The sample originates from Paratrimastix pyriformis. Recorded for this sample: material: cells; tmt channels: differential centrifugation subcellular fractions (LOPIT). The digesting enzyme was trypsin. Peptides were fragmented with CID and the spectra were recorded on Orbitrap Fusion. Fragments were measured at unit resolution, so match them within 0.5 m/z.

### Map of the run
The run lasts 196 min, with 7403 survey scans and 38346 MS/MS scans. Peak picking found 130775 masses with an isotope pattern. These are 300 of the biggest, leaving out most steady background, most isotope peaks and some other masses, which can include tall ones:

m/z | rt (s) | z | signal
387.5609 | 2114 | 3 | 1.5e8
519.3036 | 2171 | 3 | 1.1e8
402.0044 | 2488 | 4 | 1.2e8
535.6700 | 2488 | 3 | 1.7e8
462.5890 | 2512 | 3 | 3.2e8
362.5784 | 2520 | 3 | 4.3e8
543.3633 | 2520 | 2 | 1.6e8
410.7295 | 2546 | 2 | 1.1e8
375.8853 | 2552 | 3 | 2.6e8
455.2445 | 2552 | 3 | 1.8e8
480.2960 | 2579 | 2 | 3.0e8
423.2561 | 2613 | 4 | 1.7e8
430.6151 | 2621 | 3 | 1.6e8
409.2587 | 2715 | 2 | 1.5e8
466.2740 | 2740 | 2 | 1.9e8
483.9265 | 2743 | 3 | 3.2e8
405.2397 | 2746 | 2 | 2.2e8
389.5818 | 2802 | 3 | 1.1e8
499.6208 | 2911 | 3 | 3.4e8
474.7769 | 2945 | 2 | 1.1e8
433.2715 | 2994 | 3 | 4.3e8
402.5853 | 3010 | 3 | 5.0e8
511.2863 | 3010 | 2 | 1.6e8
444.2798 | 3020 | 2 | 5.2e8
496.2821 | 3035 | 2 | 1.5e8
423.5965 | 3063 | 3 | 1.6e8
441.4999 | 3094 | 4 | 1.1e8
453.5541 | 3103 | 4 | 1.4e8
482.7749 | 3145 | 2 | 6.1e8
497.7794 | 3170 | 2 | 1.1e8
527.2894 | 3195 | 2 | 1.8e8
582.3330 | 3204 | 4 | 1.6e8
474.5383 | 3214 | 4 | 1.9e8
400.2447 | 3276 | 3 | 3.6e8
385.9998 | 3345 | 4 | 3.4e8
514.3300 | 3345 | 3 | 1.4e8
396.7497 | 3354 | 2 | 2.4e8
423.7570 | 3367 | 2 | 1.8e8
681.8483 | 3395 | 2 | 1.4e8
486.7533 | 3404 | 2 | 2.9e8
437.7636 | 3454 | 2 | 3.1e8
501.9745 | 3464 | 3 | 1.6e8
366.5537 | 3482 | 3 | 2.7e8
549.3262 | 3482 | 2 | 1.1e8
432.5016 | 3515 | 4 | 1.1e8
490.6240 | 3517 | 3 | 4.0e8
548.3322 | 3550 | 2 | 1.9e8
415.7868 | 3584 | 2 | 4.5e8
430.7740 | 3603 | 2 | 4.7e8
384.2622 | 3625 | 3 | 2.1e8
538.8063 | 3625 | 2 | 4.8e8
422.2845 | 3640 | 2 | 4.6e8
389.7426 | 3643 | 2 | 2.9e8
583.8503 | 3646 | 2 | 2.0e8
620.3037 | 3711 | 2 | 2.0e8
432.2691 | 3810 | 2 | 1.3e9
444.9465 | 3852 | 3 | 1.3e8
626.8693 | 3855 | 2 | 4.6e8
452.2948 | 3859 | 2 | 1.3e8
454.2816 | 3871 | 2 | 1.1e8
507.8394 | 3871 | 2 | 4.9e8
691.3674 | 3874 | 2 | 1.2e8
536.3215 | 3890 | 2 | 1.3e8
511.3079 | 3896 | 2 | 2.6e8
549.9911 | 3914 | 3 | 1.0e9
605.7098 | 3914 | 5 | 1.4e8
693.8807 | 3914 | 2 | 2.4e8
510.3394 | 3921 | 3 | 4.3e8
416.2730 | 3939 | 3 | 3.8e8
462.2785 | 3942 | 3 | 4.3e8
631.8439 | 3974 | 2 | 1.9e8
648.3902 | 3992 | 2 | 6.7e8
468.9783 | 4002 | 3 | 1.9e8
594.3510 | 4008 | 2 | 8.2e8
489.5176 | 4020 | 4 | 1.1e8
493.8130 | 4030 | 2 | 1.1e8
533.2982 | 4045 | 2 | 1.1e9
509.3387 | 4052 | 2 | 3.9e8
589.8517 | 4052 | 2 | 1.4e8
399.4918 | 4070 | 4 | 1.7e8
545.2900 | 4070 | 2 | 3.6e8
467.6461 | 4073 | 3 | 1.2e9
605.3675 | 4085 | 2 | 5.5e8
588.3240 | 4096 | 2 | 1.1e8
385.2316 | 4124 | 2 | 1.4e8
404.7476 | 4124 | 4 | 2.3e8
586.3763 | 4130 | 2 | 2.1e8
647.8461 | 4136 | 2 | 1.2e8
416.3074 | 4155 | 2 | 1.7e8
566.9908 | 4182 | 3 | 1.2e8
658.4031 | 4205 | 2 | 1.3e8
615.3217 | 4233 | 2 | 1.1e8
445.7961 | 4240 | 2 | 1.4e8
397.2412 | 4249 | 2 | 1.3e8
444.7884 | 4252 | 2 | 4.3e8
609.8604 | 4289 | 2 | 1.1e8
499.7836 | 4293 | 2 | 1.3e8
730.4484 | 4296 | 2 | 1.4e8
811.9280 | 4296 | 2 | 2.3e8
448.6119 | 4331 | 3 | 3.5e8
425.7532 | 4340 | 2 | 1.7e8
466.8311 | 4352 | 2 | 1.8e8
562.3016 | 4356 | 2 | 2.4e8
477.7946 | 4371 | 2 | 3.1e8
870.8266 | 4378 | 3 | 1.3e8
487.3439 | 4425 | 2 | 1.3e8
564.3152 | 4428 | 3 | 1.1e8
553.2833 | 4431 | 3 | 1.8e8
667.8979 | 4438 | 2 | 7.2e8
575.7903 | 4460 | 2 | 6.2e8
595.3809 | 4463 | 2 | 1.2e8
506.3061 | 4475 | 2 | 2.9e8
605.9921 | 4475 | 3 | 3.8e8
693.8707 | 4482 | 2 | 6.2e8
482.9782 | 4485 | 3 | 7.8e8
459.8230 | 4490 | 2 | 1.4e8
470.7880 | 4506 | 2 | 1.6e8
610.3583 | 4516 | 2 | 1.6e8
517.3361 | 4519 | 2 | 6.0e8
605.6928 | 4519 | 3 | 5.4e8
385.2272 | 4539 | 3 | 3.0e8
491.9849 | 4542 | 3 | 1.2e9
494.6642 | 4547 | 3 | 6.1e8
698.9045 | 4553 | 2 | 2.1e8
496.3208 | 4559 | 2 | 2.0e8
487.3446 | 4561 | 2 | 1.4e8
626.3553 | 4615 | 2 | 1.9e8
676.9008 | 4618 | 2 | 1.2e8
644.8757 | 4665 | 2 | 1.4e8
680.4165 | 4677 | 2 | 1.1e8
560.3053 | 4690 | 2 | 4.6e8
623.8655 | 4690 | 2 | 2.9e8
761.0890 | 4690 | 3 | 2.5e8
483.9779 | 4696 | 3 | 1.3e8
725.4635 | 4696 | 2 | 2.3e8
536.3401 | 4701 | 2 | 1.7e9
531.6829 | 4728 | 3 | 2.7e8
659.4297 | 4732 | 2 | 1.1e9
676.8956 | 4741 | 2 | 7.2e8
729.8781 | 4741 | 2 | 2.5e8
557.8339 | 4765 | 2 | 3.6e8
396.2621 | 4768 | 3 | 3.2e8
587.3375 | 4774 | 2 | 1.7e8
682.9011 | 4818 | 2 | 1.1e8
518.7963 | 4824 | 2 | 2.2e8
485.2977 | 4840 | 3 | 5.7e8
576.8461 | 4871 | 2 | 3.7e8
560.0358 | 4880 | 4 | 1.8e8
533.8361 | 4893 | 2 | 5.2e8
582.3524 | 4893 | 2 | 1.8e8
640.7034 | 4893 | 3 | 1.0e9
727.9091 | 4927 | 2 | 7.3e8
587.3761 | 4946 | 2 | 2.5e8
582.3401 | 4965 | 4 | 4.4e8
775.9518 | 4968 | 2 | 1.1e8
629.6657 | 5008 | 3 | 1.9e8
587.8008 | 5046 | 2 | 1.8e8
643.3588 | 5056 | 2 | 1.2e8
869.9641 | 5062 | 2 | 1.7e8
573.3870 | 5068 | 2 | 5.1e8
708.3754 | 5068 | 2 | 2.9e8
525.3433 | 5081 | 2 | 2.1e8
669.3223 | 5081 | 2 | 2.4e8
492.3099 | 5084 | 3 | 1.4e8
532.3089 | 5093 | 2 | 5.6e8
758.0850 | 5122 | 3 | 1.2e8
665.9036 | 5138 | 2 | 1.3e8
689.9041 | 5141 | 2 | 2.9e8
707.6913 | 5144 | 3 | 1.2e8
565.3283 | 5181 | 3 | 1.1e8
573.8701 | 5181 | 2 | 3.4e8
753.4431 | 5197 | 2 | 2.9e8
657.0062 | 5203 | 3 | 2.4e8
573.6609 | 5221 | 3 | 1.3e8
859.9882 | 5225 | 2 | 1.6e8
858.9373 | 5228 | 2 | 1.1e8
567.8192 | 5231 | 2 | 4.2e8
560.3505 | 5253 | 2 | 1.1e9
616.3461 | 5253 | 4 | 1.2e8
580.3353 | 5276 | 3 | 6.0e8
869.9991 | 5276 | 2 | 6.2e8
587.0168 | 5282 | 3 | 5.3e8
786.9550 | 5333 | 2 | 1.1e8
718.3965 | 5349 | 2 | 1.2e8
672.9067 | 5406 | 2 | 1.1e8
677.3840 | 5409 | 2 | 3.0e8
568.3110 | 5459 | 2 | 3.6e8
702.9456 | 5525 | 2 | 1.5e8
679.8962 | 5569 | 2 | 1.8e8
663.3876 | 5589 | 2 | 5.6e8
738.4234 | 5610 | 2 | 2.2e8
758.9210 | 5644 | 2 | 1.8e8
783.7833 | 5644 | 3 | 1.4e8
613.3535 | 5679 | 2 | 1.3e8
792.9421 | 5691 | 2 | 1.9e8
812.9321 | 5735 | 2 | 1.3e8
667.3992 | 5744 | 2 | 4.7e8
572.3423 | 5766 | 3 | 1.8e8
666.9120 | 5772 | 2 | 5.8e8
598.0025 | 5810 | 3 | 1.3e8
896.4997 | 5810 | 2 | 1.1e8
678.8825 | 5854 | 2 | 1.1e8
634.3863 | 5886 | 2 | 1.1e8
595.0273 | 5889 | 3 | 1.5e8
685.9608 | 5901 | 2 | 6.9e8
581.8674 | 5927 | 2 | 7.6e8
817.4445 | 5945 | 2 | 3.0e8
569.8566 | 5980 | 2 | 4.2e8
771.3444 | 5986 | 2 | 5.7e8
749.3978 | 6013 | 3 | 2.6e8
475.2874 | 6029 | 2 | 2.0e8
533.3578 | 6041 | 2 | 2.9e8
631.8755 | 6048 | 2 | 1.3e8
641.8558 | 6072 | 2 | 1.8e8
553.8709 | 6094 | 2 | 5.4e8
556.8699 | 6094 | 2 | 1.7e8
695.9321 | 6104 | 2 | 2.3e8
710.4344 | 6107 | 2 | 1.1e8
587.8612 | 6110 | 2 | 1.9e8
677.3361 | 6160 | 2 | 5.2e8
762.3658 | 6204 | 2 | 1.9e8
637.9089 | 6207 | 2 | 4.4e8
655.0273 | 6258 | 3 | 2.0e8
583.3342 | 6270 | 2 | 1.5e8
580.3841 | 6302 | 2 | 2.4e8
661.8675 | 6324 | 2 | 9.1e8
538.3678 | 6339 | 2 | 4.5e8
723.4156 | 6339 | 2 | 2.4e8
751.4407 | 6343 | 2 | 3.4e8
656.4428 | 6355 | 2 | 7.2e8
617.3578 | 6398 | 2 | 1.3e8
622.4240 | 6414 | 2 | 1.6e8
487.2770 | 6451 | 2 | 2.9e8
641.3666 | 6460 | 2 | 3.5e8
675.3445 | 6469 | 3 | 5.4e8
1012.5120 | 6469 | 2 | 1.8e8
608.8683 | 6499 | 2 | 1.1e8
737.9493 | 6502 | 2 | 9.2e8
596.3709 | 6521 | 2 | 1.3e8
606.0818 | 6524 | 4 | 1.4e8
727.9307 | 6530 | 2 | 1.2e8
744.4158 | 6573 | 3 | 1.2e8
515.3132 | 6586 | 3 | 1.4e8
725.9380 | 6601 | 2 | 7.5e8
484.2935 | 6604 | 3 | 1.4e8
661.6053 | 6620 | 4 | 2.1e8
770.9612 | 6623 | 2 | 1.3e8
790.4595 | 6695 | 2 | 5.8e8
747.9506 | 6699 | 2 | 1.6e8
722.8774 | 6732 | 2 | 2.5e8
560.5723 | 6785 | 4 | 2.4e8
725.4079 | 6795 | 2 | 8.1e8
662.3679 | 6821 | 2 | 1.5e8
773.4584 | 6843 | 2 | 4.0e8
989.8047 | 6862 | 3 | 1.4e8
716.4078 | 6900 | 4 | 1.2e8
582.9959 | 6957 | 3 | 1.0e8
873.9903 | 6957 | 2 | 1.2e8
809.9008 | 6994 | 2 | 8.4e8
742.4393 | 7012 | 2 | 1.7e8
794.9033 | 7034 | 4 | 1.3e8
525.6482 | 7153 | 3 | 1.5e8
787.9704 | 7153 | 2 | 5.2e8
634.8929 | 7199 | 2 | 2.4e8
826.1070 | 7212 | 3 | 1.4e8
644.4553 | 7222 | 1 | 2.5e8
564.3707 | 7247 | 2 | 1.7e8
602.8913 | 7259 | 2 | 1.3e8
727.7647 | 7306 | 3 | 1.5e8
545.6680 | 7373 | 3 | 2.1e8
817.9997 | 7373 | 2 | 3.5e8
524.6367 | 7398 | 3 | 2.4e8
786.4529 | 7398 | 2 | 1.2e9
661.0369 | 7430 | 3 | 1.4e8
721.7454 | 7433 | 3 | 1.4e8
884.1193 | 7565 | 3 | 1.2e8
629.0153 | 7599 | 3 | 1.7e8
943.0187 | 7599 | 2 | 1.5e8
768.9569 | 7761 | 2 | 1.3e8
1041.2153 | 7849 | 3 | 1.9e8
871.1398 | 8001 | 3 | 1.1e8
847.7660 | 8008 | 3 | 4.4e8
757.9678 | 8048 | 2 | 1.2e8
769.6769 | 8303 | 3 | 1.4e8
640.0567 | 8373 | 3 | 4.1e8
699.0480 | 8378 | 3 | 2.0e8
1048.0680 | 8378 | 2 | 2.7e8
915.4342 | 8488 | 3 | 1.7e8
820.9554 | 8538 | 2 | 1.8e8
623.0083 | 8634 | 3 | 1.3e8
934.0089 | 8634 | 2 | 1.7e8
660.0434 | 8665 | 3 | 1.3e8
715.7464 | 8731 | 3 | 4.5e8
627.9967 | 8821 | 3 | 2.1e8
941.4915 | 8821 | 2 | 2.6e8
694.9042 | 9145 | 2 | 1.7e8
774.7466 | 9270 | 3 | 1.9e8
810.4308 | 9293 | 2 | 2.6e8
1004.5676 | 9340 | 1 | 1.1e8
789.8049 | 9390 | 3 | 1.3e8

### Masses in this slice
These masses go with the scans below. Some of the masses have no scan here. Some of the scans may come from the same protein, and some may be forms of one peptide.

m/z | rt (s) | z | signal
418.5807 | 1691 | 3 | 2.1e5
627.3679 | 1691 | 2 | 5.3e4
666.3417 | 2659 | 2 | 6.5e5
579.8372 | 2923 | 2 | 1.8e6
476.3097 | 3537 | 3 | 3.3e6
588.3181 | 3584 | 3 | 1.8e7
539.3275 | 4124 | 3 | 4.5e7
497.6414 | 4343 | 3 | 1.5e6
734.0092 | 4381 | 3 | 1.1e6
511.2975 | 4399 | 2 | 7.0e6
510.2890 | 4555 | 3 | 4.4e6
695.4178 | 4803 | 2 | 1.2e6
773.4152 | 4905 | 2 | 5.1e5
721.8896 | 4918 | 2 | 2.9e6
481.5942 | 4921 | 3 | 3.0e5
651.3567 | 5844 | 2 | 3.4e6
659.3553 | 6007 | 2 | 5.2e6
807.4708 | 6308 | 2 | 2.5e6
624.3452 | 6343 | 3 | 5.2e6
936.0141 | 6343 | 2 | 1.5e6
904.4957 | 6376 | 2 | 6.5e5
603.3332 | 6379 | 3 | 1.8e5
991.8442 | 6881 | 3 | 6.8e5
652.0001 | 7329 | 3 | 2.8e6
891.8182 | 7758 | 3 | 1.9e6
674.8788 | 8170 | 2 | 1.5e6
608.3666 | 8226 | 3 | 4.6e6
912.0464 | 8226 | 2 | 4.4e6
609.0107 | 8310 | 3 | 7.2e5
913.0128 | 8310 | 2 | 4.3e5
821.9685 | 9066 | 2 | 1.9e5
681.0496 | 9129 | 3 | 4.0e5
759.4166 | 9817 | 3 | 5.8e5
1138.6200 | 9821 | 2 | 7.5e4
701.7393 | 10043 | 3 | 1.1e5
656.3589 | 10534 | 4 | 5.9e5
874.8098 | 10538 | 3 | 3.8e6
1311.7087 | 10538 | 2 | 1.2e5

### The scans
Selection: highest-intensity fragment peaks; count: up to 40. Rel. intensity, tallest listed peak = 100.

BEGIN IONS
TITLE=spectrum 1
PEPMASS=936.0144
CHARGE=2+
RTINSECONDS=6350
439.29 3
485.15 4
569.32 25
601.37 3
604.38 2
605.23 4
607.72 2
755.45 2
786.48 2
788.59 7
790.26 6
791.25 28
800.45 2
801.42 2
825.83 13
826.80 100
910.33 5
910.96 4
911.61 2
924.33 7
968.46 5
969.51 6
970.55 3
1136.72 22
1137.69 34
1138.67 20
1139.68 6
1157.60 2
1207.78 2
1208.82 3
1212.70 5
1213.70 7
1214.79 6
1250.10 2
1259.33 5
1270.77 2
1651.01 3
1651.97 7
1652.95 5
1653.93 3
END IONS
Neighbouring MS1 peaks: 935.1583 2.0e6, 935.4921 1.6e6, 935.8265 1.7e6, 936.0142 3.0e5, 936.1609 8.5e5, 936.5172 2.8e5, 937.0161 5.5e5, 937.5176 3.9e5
What each peak is: y3 (601.37); b4 (786.48); b7 (1157.60); b8 (1270.77)
Rank 1: [TMT6plex]-TYYEIEELPQK[TMT6plex] 90%
From: DNA-directed RNA polymerase subunit (PAPYR_1390, A0ABQ8USU9)

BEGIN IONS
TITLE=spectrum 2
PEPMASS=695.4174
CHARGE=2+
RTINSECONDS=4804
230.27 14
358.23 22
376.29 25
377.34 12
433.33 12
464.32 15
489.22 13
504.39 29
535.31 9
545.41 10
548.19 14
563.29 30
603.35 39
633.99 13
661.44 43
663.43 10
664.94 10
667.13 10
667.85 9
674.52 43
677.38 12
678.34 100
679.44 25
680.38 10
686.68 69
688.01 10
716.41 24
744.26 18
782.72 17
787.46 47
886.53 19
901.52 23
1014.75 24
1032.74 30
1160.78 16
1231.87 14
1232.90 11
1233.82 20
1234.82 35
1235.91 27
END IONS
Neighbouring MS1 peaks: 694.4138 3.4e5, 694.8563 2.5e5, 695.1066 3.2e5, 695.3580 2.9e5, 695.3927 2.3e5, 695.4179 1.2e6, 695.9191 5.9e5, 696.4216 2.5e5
What each peak is: b1 (358.23); y1 (376.29); b2 (489.22); y2 (504.39); b3 or y3 (603.35); y4 (674.52); prec-H2O^2+ (686.68); b4 (716.41); y5 or b5 (787.46); b6 (886.53); y6 (901.52); y7 (1032.74)
Rank 1: [TMT6plex]-QMNLAVQK[TMT6plex] 99%
From: RRM domain-containing protein (PAPYR_166, A0ABQ8V1I8)

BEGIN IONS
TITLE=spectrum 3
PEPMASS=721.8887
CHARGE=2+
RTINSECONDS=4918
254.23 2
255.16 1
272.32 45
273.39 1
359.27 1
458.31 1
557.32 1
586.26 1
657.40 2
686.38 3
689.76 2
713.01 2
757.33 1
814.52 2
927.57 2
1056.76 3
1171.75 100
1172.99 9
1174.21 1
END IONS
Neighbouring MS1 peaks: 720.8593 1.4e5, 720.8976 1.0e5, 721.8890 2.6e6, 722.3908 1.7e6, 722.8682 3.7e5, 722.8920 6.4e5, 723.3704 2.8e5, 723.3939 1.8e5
What each peak is: y2 (272.32); b4 (686.38); b5 (814.52); b6 (927.57); b7 (1056.76); b8 (1171.75)
Rank 1: [TMT6plex]-EVVEQLEDPR 99%
From: DNA-directed RNA polymerase subunit (PAPYR_1390, A0ABQ8USU9)

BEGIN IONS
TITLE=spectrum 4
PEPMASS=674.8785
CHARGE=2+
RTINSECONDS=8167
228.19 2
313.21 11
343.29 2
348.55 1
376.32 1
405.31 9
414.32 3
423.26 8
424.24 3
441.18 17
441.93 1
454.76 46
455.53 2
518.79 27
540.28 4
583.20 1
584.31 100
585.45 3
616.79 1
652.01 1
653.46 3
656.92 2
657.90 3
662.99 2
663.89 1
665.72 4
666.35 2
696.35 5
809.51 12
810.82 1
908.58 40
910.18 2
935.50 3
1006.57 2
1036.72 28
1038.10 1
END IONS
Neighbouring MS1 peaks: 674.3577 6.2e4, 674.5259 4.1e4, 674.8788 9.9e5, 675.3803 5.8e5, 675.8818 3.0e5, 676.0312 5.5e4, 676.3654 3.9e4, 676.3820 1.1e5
What each peak is: y2 (313.21); b1 (343.29); b2 (414.32); y3-H2O (423.26); y3 (441.18); y4 (540.28); y5 (653.46); b5 (696.35); b6 (809.51); b7 (908.58); y8 (935.50); y9 (1006.57); b8 (1036.72)
Rank 1: [TMT6plex]-LAGPQLVQMY 99%
From: 26S proteasome regulatory subunit 6A (PAPYR_2839, A0ABQ8USB8)

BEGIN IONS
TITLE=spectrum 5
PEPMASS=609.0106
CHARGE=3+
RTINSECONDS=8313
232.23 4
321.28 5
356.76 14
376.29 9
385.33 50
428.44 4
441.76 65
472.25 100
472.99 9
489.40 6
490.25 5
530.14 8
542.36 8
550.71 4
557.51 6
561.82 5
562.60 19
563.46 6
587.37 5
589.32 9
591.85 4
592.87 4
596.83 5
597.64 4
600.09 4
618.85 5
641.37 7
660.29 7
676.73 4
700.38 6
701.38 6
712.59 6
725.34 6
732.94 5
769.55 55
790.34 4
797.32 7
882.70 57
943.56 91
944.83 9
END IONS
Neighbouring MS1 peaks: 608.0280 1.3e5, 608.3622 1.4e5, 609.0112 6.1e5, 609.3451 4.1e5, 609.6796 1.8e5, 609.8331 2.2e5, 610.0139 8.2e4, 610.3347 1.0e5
What each peak is: y2 (232.23); b6^2+ (356.76); b7^2+ (385.33); b8^2+ (441.76); y8^2+ (472.25); b4 (542.36); y10^2+ (557.51); y5 (589.32); b5 (641.37); y6 (660.29); b6 (712.59); b13^2+ (732.94); b7 (769.55); b8 (882.70); y8 (943.56)
Rank 1: [TMT6plex]-AAAVVAGLPWADLEGR 99%
From: CAMK protein kinase (PAPYR_6893, A0ABQ8UIU9)

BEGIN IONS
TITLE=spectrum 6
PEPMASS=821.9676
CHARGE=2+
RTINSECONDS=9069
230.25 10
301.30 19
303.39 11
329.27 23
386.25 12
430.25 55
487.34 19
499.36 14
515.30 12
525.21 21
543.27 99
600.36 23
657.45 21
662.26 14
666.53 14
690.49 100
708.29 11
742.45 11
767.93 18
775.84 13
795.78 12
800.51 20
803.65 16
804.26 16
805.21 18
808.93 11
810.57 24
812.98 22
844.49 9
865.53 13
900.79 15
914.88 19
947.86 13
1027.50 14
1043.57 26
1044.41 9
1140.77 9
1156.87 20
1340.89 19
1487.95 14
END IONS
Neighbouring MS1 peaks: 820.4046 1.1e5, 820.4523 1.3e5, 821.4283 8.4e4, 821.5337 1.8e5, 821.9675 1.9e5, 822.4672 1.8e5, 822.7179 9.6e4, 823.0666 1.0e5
What each peak is: b1 (301.30); y2 (303.39); b2 (487.34); b3 (600.36); b4 (657.45); y7 (800.51); prec-H2O^2+ (812.98); b7 (1027.50); y9 (1043.57); y9 isotope (1044.41); b8 (1140.77); y10 (1156.87); b10 (1340.89)
Rank 1: [TMT6plex]-AWLGWALLAEQR 99%
From: Transformation/transcription domain-associated protein (PAPYR_1892, A0ABQ8URJ0)

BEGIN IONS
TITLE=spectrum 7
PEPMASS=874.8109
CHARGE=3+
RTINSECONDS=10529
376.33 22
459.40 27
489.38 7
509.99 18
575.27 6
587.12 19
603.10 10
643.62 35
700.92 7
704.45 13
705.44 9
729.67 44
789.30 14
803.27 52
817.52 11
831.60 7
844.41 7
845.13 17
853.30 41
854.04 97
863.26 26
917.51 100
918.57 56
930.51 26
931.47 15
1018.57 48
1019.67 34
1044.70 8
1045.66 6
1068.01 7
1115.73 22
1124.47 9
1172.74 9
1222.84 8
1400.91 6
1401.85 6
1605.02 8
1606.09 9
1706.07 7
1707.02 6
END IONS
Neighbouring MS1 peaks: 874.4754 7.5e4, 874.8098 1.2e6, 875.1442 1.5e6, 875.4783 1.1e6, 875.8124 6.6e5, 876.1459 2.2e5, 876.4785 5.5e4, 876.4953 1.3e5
What each peak is: y1 (376.33); y6^2+ (459.40); y2 (489.38); y7^2+ (509.99); b3 (575.27); b8^2+ (587.12); y9-H2O^2+ (603.10); b9^2+ (643.62); b10^2+ (700.92); b4 (704.45); y4 (705.44); b11^2+ (729.67); b12^2+ (803.27); b5 (817.52); b13-H2O^2+ (844.41); b13^2+ (853.30); y6 (917.51); y6 isotope (918.57); b6 (930.51); b6 isotope (931.47); y7 (1018.57); y7 isotope (1019.67); b7 (1044.70); b7 isotope (1045.66); b17^2+ (1068.01); b18^2+ (1124.47); b8 (1172.74); y9 (1222.84); b10 (1400.91); b10 isotope (1401.85); b12 (1605.02); b12 isotope (1606.09); b13 (1706.07); b13 isotope (1707.02)
Rank 1: [TMT6plex]-TMLELLNQLDGFTPDDTIK[TMT6plex] 99%
From: 26S proteasome regulatory subunit 6A (PAPYR_2839, A0ABQ8USB8)

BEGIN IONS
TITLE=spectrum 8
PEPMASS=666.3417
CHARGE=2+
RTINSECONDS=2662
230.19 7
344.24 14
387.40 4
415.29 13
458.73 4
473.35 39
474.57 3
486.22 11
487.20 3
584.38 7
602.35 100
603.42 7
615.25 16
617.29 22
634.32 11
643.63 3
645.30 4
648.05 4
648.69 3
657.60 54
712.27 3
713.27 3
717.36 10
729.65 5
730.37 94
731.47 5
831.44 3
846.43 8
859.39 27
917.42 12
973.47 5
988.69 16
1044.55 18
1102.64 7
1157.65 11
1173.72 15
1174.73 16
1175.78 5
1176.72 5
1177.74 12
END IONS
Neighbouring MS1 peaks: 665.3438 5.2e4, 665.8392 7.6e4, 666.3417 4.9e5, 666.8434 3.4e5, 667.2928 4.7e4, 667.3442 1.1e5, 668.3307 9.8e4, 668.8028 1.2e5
What each peak is: b1 (344.24); a2 (387.40); b2 (415.29); y5 (473.35); b3 (486.22); b3 isotope (487.20); y6-H2O (584.38); y6 (602.35); y6 isotope (603.42); b4 (615.25); prec-H2O^2+ (657.60); b5-H2O (712.27); b5-NH3 (713.27); y7 (717.36); b5 (730.37); b5 isotope (731.47); a6 (831.44); y8 (846.43); b6 (859.39); y9 (917.42); b8 (973.47); y10 (988.69); b9 (1044.55); b10 (1157.65)
Rank 1: [TMT6plex]-NAAEDEGGAIR 99%
From: Serine/threonine-protein kinase CTR1 (PAPYR_292, A0ABQ8UVC4)

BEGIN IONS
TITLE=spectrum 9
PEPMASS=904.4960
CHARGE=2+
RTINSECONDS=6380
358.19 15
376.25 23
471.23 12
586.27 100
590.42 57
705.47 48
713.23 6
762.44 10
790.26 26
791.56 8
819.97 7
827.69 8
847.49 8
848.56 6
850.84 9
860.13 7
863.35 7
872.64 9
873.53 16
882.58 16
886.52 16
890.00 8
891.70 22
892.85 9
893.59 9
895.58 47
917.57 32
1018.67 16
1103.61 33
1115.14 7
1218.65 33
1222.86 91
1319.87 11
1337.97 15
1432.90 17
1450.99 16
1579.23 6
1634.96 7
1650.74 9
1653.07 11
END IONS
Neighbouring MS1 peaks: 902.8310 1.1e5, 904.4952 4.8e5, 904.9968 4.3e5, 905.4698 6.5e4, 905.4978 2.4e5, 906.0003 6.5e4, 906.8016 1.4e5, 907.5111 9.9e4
Against scan 7, the neutral mass is about 814.43 Da lighter. Shared peaks include that scan's y1, y4, y6, y7 and y9. Moved by the same mass: scan 7's b8 to 358.19 (b1 here), b10 to 586.27 (b3 here), b12 to 790.26 (b5 here), b13 to 891.70 (b6 here).
What each peak is: b1 (358.19); y1 (376.25); b2 (471.23); b3 (586.27); y3 (590.42); y4 (705.47); a5 (762.44); b5 (790.26); b6-H2O (873.53); b6 (891.70); b6 isotope (892.85); prec-H2O^2+ (895.58); y6 (917.57); y7 (1018.67); b8 (1103.61); b9 (1218.65); y9 (1222.86); b10 or y10-H2O (1319.87); y10 (1337.97); b11 or y11-H2O (1432.90); y11 (1450.99)
Rank 1: [TMT6plex]-QLDGFTPDDTIK[TMT6plex] 99%
From: 26S proteasome regulatory subunit 6A (PAPYR_2839, A0ABQ8USB8)

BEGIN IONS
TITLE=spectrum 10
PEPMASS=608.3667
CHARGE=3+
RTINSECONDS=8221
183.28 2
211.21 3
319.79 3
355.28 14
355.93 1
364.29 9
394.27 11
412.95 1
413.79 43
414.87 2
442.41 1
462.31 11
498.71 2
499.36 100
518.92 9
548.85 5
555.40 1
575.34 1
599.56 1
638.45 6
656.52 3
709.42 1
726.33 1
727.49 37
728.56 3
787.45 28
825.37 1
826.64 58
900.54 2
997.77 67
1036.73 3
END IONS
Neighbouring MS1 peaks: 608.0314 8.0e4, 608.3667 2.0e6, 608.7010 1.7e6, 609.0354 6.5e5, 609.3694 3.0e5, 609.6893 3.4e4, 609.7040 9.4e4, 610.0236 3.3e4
What each peak is: b5-H2O^2+ (355.28); b5^2+ (364.29); y7^2+ (394.27); b6^2+ (413.79); b2 (442.41); b7^2+ (462.31); y9^2+ (499.36); b8^2+ (518.92); y10^2+ (548.85); y5 (575.34); b4-H2O (638.45); b4 (656.52); b5 (727.49); b5 isotope (728.56); y7 (787.45); b6 (826.64); y8 (900.54); y9 (997.77); b8 (1036.73)
Rank 1: [TMT6plex]-IVLTAVPLPDEASIR 99%
From: Coatomer subunit delta (PAPYR_2526, A0ABQ8UPJ9)

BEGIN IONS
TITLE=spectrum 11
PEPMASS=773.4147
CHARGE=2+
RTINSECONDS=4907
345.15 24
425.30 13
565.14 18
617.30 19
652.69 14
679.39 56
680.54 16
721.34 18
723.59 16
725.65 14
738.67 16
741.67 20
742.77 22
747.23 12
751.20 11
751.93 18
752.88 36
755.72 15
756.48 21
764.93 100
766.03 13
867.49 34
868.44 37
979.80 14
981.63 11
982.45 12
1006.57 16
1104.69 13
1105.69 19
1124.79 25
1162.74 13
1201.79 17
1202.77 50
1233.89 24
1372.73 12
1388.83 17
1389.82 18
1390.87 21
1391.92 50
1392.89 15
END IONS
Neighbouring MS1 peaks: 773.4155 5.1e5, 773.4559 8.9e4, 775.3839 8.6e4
What each peak is: b1 (345.15); y4-NH3 or y8-H2O^2+ (425.30); b3 (565.14); b4 (679.39); b4 isotope (680.54); y8 (867.49); y9 (981.63); b8 (1104.69); y11 (1201.79)
Rank 1: [TMT6plex]-DGYNPTQVGPLR 90%
From: Transformation/transcription domain-associated protein (PAPYR_1892, A0ABQ8URJ0)

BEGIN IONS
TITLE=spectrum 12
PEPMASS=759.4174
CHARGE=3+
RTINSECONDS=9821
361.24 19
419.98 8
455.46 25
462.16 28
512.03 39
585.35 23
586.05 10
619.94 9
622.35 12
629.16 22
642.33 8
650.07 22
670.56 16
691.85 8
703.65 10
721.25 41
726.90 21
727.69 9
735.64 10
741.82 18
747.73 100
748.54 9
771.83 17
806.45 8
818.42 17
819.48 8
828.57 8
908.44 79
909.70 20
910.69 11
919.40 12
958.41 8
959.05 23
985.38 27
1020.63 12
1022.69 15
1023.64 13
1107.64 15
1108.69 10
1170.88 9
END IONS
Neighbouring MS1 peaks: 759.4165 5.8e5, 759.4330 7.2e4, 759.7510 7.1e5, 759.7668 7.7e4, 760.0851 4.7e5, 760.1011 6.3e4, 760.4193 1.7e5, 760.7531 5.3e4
What each peak is: y3 (361.24); b6^2+ (419.98); y4 (462.16); b8^2+ (512.03); b9^2+ (585.35); b10^2+ (629.16); b4 (642.33); b11-H2O^2+ (670.56); y6 (703.65); b12-H2O^2+ (721.25); y7 (818.42); y7 isotope (819.48); b15^2+ (908.44); b7 (909.70); b7 isotope (910.69); y8 (919.40); b17-H2O^2+ (985.38); y9 (1020.63); b8 (1022.69); y10 (1107.64); y10 isotope (1108.69)
Rank 1: [TMT6plex]-LALDPVALFSTTDQITADR 99%
From: Trimethylguanosine synthase (PAPYR_9062, A0ABQ8UBQ9)

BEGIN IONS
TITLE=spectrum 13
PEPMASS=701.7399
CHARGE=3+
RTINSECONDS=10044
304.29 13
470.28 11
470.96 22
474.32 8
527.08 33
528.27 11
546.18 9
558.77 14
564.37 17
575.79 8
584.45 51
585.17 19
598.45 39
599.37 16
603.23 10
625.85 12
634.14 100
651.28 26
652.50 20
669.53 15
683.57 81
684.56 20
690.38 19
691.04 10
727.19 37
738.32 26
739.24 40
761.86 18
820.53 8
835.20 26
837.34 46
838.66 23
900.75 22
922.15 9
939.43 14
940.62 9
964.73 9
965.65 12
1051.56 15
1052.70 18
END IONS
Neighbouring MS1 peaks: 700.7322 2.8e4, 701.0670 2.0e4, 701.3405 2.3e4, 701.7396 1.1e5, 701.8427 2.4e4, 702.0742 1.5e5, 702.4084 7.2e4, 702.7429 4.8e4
What each peak is: y2 (304.29); b8^2+ (527.08); y4-H2O (546.18); y4 (564.37); b9^2+ (584.45); b4 (598.45); b4 isotope (599.37); b10^2+ (634.14); y5 (651.28); b11^2+ (683.57); b12^2+ (727.19); y6 (738.32); y7-NH3 (820.53); b14-H2O^2+ (835.20); y7 (837.34); b15^2+ (900.75); b7 (939.43); b7 isotope (940.62); y9 (1051.56); b8 (1052.70)
Rank 1: [TMT6plex]-ALLAVNQLDVVSSFLER 99%
From: Uncharacterized protein (PAPYR_1288, A0ABQ8UX21)

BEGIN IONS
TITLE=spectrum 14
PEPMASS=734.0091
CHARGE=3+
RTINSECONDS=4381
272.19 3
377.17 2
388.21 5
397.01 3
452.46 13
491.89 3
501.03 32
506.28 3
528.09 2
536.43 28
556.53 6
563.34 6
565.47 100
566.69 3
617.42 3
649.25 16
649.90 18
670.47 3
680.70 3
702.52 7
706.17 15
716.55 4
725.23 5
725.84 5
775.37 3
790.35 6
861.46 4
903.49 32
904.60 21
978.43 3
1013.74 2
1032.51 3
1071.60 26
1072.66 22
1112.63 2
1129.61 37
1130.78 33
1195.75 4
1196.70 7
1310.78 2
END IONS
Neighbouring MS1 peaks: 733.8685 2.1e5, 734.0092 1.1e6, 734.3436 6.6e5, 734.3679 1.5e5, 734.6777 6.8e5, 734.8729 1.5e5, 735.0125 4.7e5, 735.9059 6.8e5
What each peak is: b1 (377.17); b6^2+ (452.46); b7^2+ (501.03); b2 (506.28); b8^2+ (536.43); b3 (563.34); y11^2+ (565.47); y13^2+ (649.25); b11^2+ (670.47); b12^2+ (706.17); b5 (775.37); y7 (790.35); y8 (861.46); b6 (903.49); b6 isotope (904.60); b18^2+ (1013.74); y10 (1032.51); b8 (1071.60); b8 isotope (1072.66); y11 (1129.61); y11 isotope (1130.78)
Rank 1: [TMT6plex]-FEGPDQPAPGNADDDQAAR 99%
From: RRM domain-containing protein (PAPYR_166, A0ABQ8V1I8)

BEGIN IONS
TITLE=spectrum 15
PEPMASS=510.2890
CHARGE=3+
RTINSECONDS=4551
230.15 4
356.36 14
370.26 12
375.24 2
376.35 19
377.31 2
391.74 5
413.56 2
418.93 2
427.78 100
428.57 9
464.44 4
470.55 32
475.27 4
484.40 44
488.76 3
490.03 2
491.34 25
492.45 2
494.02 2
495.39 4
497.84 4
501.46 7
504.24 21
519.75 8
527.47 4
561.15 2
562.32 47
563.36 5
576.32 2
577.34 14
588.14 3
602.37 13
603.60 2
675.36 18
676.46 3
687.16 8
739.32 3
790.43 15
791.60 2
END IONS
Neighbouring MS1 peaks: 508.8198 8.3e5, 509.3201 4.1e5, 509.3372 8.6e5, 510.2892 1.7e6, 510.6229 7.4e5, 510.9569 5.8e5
What each peak is: b4^2+ (370.26); y1 (376.35); y1 isotope (377.31); b5^2+ (427.78); y6^2+ (464.44); b6-H2O^2+ (475.27); b6^2+ (484.40); y2 (491.34); y2 isotope (492.45); prec-H2O^3+ (504.24); b7^2+ (519.75); y3 (562.32); y3 isotope (563.36); b8^2+ (577.34); b3 (602.37); y4 (675.36); y4 isotope (676.46); b4 (739.32); y5 (790.43); y5 isotope (791.60)
Rank 1: [TMT6plex]-LQMHDIADK[TMT6plex] 99%
From: DNA-directed RNA polymerase subunit (PAPYR_1390, A0ABQ8USU9)

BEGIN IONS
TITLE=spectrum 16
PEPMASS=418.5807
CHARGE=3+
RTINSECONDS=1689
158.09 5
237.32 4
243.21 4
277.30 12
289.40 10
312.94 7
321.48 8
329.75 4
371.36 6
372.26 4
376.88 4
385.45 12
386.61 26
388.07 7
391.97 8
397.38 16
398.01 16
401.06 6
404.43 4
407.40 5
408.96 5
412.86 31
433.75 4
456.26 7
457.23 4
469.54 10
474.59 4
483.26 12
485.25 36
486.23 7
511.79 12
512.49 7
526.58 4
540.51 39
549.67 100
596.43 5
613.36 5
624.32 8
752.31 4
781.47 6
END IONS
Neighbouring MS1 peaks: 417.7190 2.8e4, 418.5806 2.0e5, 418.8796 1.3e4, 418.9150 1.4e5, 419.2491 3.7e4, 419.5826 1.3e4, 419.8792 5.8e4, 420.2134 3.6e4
What each peak is: y1-NH3 (158.09); b2^2+ (237.32); y5^2+ (243.21); b4^2+ (321.48); b5^2+ (385.45); prec-H2O^3+ (412.86); b6^2+ (433.75); b2-NH3 (456.26); y9^2+ (469.54); b7^2+ (483.26); y5 (485.25); y5 isotope (486.23); b8^2+ (511.79); b9^2+ (540.51); y6 (613.36); y8 (781.47)
Rank 1: [TMT6plex]-SRPAQPVGGR 99%
From: RRM domain-containing protein (PAPYR_166, A0ABQ8V1I8)

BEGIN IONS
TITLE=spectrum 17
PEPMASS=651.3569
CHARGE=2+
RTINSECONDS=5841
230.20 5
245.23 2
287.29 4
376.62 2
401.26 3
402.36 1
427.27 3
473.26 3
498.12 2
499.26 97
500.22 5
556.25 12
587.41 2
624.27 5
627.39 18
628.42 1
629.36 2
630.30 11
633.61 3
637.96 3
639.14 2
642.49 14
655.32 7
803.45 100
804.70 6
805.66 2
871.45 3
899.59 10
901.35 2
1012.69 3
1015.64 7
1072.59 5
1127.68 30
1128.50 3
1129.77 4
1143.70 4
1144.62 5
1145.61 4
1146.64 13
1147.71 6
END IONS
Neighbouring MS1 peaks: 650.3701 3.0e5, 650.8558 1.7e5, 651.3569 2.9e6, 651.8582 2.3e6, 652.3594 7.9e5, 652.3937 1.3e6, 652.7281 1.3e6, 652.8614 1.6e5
What each peak is: b1 (287.29); b3 (499.26); b3 isotope (500.22); b4 (556.25); a5 (627.39); y5-H2O (629.36); y5-NH3 (630.30); prec-H2O^2+ (642.49); b5 (655.32); y7 (803.45); b7 (899.59); b8 (1012.69); y9 (1015.64); b9 (1127.68); b9 isotope (1128.50)
Rank 1: [TMT6plex]-GPDGVPFIDR 99%
From: CAMK protein kinase (PAPYR_6893, A0ABQ8UIU9)

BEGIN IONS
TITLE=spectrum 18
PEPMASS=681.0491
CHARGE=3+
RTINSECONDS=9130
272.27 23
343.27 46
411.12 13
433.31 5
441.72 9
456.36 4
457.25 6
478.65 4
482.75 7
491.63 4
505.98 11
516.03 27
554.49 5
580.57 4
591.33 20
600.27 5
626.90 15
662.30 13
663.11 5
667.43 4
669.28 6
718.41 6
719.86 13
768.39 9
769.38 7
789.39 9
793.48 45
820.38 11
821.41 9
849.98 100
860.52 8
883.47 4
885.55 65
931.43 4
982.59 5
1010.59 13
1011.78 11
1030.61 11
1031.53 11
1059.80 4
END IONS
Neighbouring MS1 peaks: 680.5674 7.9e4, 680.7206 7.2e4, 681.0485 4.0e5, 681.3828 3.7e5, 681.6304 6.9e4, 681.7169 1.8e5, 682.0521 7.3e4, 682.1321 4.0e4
What each peak is: y2 (272.27); y3 (343.27); y4 (456.36); b4 (554.49); b10^2+ (591.33); b11^2+ (626.90); b12^2+ (662.30); b5 (667.43); y6 (718.41); b13^2+ (719.86); y7 (789.39); y8 (860.52); b7 (883.47); b16^2+ (885.55); y9 (931.43); b8 (982.59); y10 (1059.80)
Rank 1: [TMT6plex]-GGLPLESVQAAADFLAPR 99%
From: Transformation/transcription domain-associated protein (PAPYR_1892, A0ABQ8URJ0)

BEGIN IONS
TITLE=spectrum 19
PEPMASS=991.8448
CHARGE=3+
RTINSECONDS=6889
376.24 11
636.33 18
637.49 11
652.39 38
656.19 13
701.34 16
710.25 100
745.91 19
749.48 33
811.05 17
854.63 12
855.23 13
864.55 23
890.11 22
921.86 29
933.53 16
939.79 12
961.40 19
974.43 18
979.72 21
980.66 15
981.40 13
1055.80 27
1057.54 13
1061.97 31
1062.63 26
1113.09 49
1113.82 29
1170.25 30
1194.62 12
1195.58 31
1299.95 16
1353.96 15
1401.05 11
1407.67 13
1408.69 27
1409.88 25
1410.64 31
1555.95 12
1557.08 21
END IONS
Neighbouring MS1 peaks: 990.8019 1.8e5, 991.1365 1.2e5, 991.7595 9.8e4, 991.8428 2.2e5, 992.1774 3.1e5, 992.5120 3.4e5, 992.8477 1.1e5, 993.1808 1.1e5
What each peak is: y1 (376.24); y3 (636.33); b7^2+ (652.39); b8^2+ (710.25); y4 (749.48); b10^2+ (811.05); b11^2+ (854.63); y5 (864.55); b12^2+ (890.11); b13^2+ (933.53); y6 (979.72); y6 isotope (980.66); b15^2+ (1055.80); b16^2+ (1113.09); y8 (1195.58); b19^2+ (1299.95)
Rank 1: [TMT6plex]-MVQENK[TMT6plex]DDAMSASEDDIFLK[TMT6plex] 99%
From: DNA-directed RNA polymerase subunit (PAPYR_1390, A0ABQ8USU9)

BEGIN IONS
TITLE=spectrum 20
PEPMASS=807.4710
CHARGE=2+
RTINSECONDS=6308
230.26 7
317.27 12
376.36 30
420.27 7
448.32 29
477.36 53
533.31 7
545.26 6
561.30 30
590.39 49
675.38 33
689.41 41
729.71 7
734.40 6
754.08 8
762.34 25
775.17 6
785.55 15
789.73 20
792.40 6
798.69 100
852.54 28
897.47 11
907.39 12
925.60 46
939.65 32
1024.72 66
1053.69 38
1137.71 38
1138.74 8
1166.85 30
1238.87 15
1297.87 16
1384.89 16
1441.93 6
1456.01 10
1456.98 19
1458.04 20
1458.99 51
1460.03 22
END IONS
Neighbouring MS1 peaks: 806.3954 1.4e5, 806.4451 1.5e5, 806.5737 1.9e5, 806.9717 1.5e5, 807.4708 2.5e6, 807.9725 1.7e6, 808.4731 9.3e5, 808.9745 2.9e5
What each peak is: b1 (317.27); y1 (376.36); a2 (420.27); b2 (448.32); y2 (477.36); a3 (533.31); b3 (561.30); y3 (590.39); b4 (675.38); y4 (689.41); a5 (734.40); b5 (762.34); prec-H2O^2+ (798.69); y5 (852.54); a6 (897.47); b6-H2O (907.39); b6 (925.60); y6 (939.65); b7 (1024.72); y7 (1053.69); b8 (1137.71); b8 isotope (1138.74); y8 (1166.85); b9 (1238.87); y9 (1297.87)
Rank 1: [TMT6plex]-SMLNSYVITK[TMT6plex] 99%
From: DNA-directed RNA polymerase subunit (PAPYR_1390, A0ABQ8USU9)

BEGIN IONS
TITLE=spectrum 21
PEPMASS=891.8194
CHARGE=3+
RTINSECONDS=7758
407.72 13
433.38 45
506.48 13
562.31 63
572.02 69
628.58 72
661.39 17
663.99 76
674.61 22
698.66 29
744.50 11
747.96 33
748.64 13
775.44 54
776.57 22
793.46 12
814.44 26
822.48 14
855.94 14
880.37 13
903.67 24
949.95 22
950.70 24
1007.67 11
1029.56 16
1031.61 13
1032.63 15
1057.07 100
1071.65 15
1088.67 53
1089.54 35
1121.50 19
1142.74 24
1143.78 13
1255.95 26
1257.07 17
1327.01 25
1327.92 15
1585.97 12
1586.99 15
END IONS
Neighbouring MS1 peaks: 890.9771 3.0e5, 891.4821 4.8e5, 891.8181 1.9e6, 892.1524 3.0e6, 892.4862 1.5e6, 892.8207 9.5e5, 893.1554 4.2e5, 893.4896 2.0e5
What each peak is: y2 (433.38); y3 (562.31); b9^2+ (572.02); b10^2+ (628.58); y4 (661.39); b11^2+ (663.99); y10^2+ (674.61); y5 (775.44); y5 isotope (776.57); b13^2+ (793.46); b6 (814.44); y6 (903.67); b16^2+ (949.95); b8 (1029.56); y7 (1031.61); y8-NH3 (1071.65); y8 (1088.67); y8 isotope (1089.54); b19^2+ (1121.50); b9 (1142.74); b9 isotope (1143.78); b10 (1255.95); b10 isotope (1257.07); b11 (1327.01); b11 isotope (1327.92); b13 (1585.97)
Rank 1: [TMT6plex]-GSNINVSQIIAC[Carbamidomethyl]VGQQNVEGK[TMT6plex] 99%
From: DNA-directed RNA polymerase subunit (PAPYR_1390, A0ABQ8USU9)

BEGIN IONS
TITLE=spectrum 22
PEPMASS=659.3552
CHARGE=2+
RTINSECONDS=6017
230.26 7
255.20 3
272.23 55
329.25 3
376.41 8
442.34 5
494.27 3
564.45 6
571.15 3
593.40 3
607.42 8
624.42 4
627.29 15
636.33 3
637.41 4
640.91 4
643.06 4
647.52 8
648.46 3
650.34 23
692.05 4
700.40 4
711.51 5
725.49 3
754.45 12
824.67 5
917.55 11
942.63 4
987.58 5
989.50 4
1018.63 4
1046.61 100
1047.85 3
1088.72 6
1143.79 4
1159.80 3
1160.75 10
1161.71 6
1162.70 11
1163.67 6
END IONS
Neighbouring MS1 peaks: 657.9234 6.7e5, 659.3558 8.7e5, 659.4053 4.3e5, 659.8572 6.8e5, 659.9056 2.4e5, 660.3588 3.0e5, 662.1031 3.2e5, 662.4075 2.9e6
What each peak is: y2-NH3 (255.20); y2 (272.23); y4 (564.45); b3 (607.42); prec-H2O^2+ (650.34); y5 (711.51); b4 (754.45); b5 (917.55); y7 (987.58); a6 (1018.63); b6 (1046.61); b7 (1143.79)
Rank 1: [TMT6plex]-TYLFYEPR 99%
From: CAMK protein kinase (PAPYR_6893, A0ABQ8UIU9)

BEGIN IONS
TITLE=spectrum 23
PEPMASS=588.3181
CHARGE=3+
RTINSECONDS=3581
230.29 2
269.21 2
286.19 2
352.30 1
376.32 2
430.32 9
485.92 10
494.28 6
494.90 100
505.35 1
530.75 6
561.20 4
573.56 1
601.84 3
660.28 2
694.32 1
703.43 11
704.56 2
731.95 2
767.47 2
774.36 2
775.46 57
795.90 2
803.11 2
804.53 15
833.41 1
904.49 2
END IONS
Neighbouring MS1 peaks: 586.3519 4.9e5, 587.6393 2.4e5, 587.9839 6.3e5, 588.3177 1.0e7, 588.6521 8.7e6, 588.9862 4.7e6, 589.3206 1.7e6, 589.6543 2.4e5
What each peak is: y1 (376.32); y5^2+ (430.32); y6-H2O^2+ (485.92); y6^2+ (494.90); b7^2+ (530.75); b3 (561.20); y8^2+ (601.84); y4 (703.43); y4 isotope (704.56); b5 (775.46); b6 (904.49)
Rank 1: [TMT6plex]-AMEVDERPTEK[TMT6plex] 99%
From: 26S proteasome regulatory subunit 6A (PAPYR_2839, A0ABQ8USB8)

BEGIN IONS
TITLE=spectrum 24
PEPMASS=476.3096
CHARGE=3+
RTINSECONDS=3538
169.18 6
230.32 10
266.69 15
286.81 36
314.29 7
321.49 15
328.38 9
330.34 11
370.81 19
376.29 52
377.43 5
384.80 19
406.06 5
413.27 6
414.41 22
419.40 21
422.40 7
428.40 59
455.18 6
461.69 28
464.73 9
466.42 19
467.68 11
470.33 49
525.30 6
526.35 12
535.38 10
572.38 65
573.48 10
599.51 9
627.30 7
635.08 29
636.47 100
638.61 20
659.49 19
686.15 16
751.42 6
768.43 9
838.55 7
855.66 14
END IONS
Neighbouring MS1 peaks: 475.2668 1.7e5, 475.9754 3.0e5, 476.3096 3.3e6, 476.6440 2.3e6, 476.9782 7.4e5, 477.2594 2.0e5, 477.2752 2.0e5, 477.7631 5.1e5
What each peak is: y3^2+ (286.81); y4-H2O^2+ (321.49); b4^2+ (328.38); y4^2+ (330.34); y1 (376.29); y1 isotope (377.43); b5^2+ (384.80); y6-H2O^2+ (413.27); b6-H2O^2+ (419.40); y6^2+ (422.40); b6^2+ (428.40); b2-NH3 (466.42); prec-H2O^3+ (470.33); b8^2+ (526.35); y3 (572.38); y3 isotope (573.48); y4 (659.49); b5-NH3 (751.42); b5 (768.43); b6-NH3 (838.55); b6 (855.66)
Rank 1: [TMT6plex]-RPTALSPVK[TMT6plex] 99%
From: DNA-directed RNA polymerase subunit (PAPYR_1390, A0ABQ8USU9)

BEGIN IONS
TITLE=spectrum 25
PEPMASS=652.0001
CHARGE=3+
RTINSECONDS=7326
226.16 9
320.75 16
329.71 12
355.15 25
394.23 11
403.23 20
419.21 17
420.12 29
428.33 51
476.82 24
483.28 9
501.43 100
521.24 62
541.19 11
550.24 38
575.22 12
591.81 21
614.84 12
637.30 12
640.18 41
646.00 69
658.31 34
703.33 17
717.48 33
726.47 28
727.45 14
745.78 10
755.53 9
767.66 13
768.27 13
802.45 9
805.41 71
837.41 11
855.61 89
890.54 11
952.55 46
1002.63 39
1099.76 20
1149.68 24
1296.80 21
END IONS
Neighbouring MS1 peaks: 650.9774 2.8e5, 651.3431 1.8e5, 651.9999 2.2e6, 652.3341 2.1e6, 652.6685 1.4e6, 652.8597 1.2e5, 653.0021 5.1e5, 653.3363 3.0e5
What each peak is: y6^2+ (329.71); y7-H2O^2+ (394.23); y7^2+ or y4-NH3 (403.23); b6^2+ (428.33); y8^2+ (476.82); b3 (501.43); y5 (521.24); y9^2+ (550.24); y10^2+ (614.84); b9-H2O^2+ (640.18); prec-H2O^3+ (646.00); y6 (658.31); b10^2+ (717.48); b5 (726.47); b11^2+ (768.27); y7 (805.41); b6 (855.61); b14^2+ (890.54); y8 (952.55); b7 (1002.63); b8 (1149.68); b9 (1296.80)
Rank 1: [TMT6plex]-GLTPQEFFFHTMGGR 99%
From: DNA-directed RNA polymerase subunit (PAPYR_1390, A0ABQ8USU9)

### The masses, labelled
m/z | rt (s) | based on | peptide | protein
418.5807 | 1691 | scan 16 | [TMT6plex]-SRPAQPVGGR | RRM domain-containing protein (A0ABQ8V1I8)
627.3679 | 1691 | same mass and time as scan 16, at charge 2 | [TMT6plex]-SRPAQPVGGR | RRM domain-containing protein (A0ABQ8V1I8)
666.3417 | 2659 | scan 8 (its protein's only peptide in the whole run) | [TMT6plex]-NAAEDEGGAIR | Serine/threonine-protein kinase CTR1 (A0ABQ8UVC4) (rests on one peptide)
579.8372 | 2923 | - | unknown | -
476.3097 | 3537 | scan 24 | [TMT6plex]-RPTALSPVK[TMT6plex] | DNA-directed RNA polymerase subunit (A0ABQ8USU9)
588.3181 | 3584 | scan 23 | [TMT6plex]-AMEVDERPTEK[TMT6plex] | 26S proteasome regulatory subunit 6A (A0ABQ8USB8)
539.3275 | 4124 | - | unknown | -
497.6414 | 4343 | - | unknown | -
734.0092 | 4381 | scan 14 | [TMT6plex]-FEGPDQPAPGNADDDQAAR | RRM domain-containing protein (A0ABQ8V1I8)
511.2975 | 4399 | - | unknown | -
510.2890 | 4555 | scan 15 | [TMT6plex]-LQMHDIADK[TMT6plex] | DNA-directed RNA polymerase subunit (A0ABQ8USU9)
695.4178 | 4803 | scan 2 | [TMT6plex]-QMNLAVQK[TMT6plex] | RRM domain-containing protein (A0ABQ8V1I8)
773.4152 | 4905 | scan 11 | [TMT6plex]-DGYNPTQVGPLR | Transformation/transcription domain-associated protein (A0ABQ8URJ0)
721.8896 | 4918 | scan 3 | [TMT6plex]-EVVEQLEDPR | DNA-directed RNA polymerase subunit (A0ABQ8USU9)
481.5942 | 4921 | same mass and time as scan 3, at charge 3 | [TMT6plex]-EVVEQLEDPR | DNA-directed RNA polymerase subunit (A0ABQ8USU9)
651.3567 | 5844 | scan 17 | [TMT6plex]-GPDGVPFIDR | CAMK protein kinase (A0ABQ8UIU9)
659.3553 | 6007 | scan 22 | [TMT6plex]-TYLFYEPR | CAMK protein kinase (A0ABQ8UIU9)
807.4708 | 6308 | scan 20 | [TMT6plex]-SMLNSYVITK[TMT6plex] | DNA-directed RNA polymerase subunit (A0ABQ8USU9)
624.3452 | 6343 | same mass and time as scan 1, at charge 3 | [TMT6plex]-TYYEIEELPQK[TMT6plex] | DNA-directed RNA polymerase subunit (A0ABQ8USU9)
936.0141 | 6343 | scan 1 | [TMT6plex]-TYYEIEELPQK[TMT6plex] | DNA-directed RNA polymerase subunit (A0ABQ8USU9)
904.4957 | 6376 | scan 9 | [TMT6plex]-QLDGFTPDDTIK[TMT6plex] | 26S proteasome regulatory subunit 6A (A0ABQ8USB8)
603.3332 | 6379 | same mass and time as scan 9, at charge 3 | [TMT6plex]-QLDGFTPDDTIK[TMT6plex] | 26S proteasome regulatory subunit 6A (A0ABQ8USB8)
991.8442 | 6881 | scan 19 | [TMT6plex]-MVQENK[TMT6plex]DDAMSASEDDIFLK[TMT6plex] | DNA-directed RNA polymerase subunit (A0ABQ8USU9)
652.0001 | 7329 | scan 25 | [TMT6plex]-GLTPQEFFFHTMGGR | DNA-directed RNA polymerase subunit (A0ABQ8USU9)
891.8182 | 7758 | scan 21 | [TMT6plex]-GSNINVSQIIAC[Carbamidomethyl]VGQQNVEGK[TMT6plex] | DNA-directed RNA polymerase subunit (A0ABQ8USU9)
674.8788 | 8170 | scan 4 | [TMT6plex]-LAGPQLVQMY | 26S proteasome regulatory subunit 6A (A0ABQ8USB8)
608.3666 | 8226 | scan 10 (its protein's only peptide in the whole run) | [TMT6plex]-IVLTAVPLPDEASIR | Coatomer subunit delta (A0ABQ8UPJ9) (rests on one peptide)
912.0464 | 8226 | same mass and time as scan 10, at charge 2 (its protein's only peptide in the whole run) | [TMT6plex]-IVLTAVPLPDEASIR | Coatomer subunit delta (A0ABQ8UPJ9) (rests on one peptide)
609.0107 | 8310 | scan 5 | [TMT6plex]-AAAVVAGLPWADLEGR | CAMK protein kinase (A0ABQ8UIU9)
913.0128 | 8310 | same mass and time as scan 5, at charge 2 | [TMT6plex]-AAAVVAGLPWADLEGR | CAMK protein kinase (A0ABQ8UIU9)
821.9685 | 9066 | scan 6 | [TMT6plex]-AWLGWALLAEQR | Transformation/transcription domain-associated protein (A0ABQ8URJ0)
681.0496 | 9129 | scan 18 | [TMT6plex]-GGLPLESVQAAADFLAPR | Transformation/transcription domain-associated protein (A0ABQ8URJ0)
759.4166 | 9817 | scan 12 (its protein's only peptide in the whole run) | [TMT6plex]-LALDPVALFSTTDQITADR | Trimethylguanosine synthase (A0ABQ8UBQ9) (rests on one peptide)
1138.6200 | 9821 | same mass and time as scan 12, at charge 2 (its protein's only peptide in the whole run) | [TMT6plex]-LALDPVALFSTTDQITADR | Trimethylguanosine synthase (A0ABQ8UBQ9) (rests on one peptide)
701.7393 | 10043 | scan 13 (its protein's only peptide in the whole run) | [TMT6plex]-ALLAVNQLDVVSSFLER | Uncharacterized protein (A0ABQ8UX21) (rests on one peptide)
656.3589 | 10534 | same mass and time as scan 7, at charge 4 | [TMT6plex]-TMLELLNQLDGFTPDDTIK[TMT6plex] | 26S proteasome regulatory subunit 6A (A0ABQ8USB8)
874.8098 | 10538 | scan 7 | [TMT6plex]-TMLELLNQLDGFTPDDTIK[TMT6plex] | 26S proteasome regulatory subunit 6A (A0ABQ8USB8)
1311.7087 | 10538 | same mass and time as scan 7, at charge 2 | [TMT6plex]-TMLELLNQLDGFTPDDTIK[TMT6plex] | 26S proteasome regulatory subunit 6A (A0ABQ8USB8)

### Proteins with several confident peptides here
- Scans 1, 3, 15, 19, 20, 21, 24 and 25: 8 peptides of DNA-directed RNA polymerase subunit (PAPYR_1390, A0ABQ8USU9). These scans cover residues 776-796, 830-844, 950-959, 1013-1021, 1060-1069, 1208-1218, 1238-1246 and 1273-1292 of its 1816 residues.
- Scans 2, 14 and 16: 3 peptides of RRM domain-containing protein (PAPYR_166, A0ABQ8V1I8). These scans cover residues 442-449, 772-790 and 1081-1090 of its 1130 residues.
- Scans 4, 7, 9 and 23: 4 peptides of 26S proteasome regulatory subunit 6A (PAPYR_2839, A0ABQ8USB8). These scans cover residues 156-166, 233-242 and 280-298 of its 410 residues.
- Scans 5, 17 and 22: 3 peptides of CAMK protein kinase (PAPYR_6893, A0ABQ8UIU9). These scans cover residues 86-95, 1374-1381 and 1523-1538 of its 1679 residues.
- Scans 6, 11 and 18: 3 peptides of Transformation/transcription domain-associated protein (PAPYR_1892, A0ABQ8URJ0). These scans cover residues 858-869, 1079-1090 and 1855-1872 of its 2279 residues.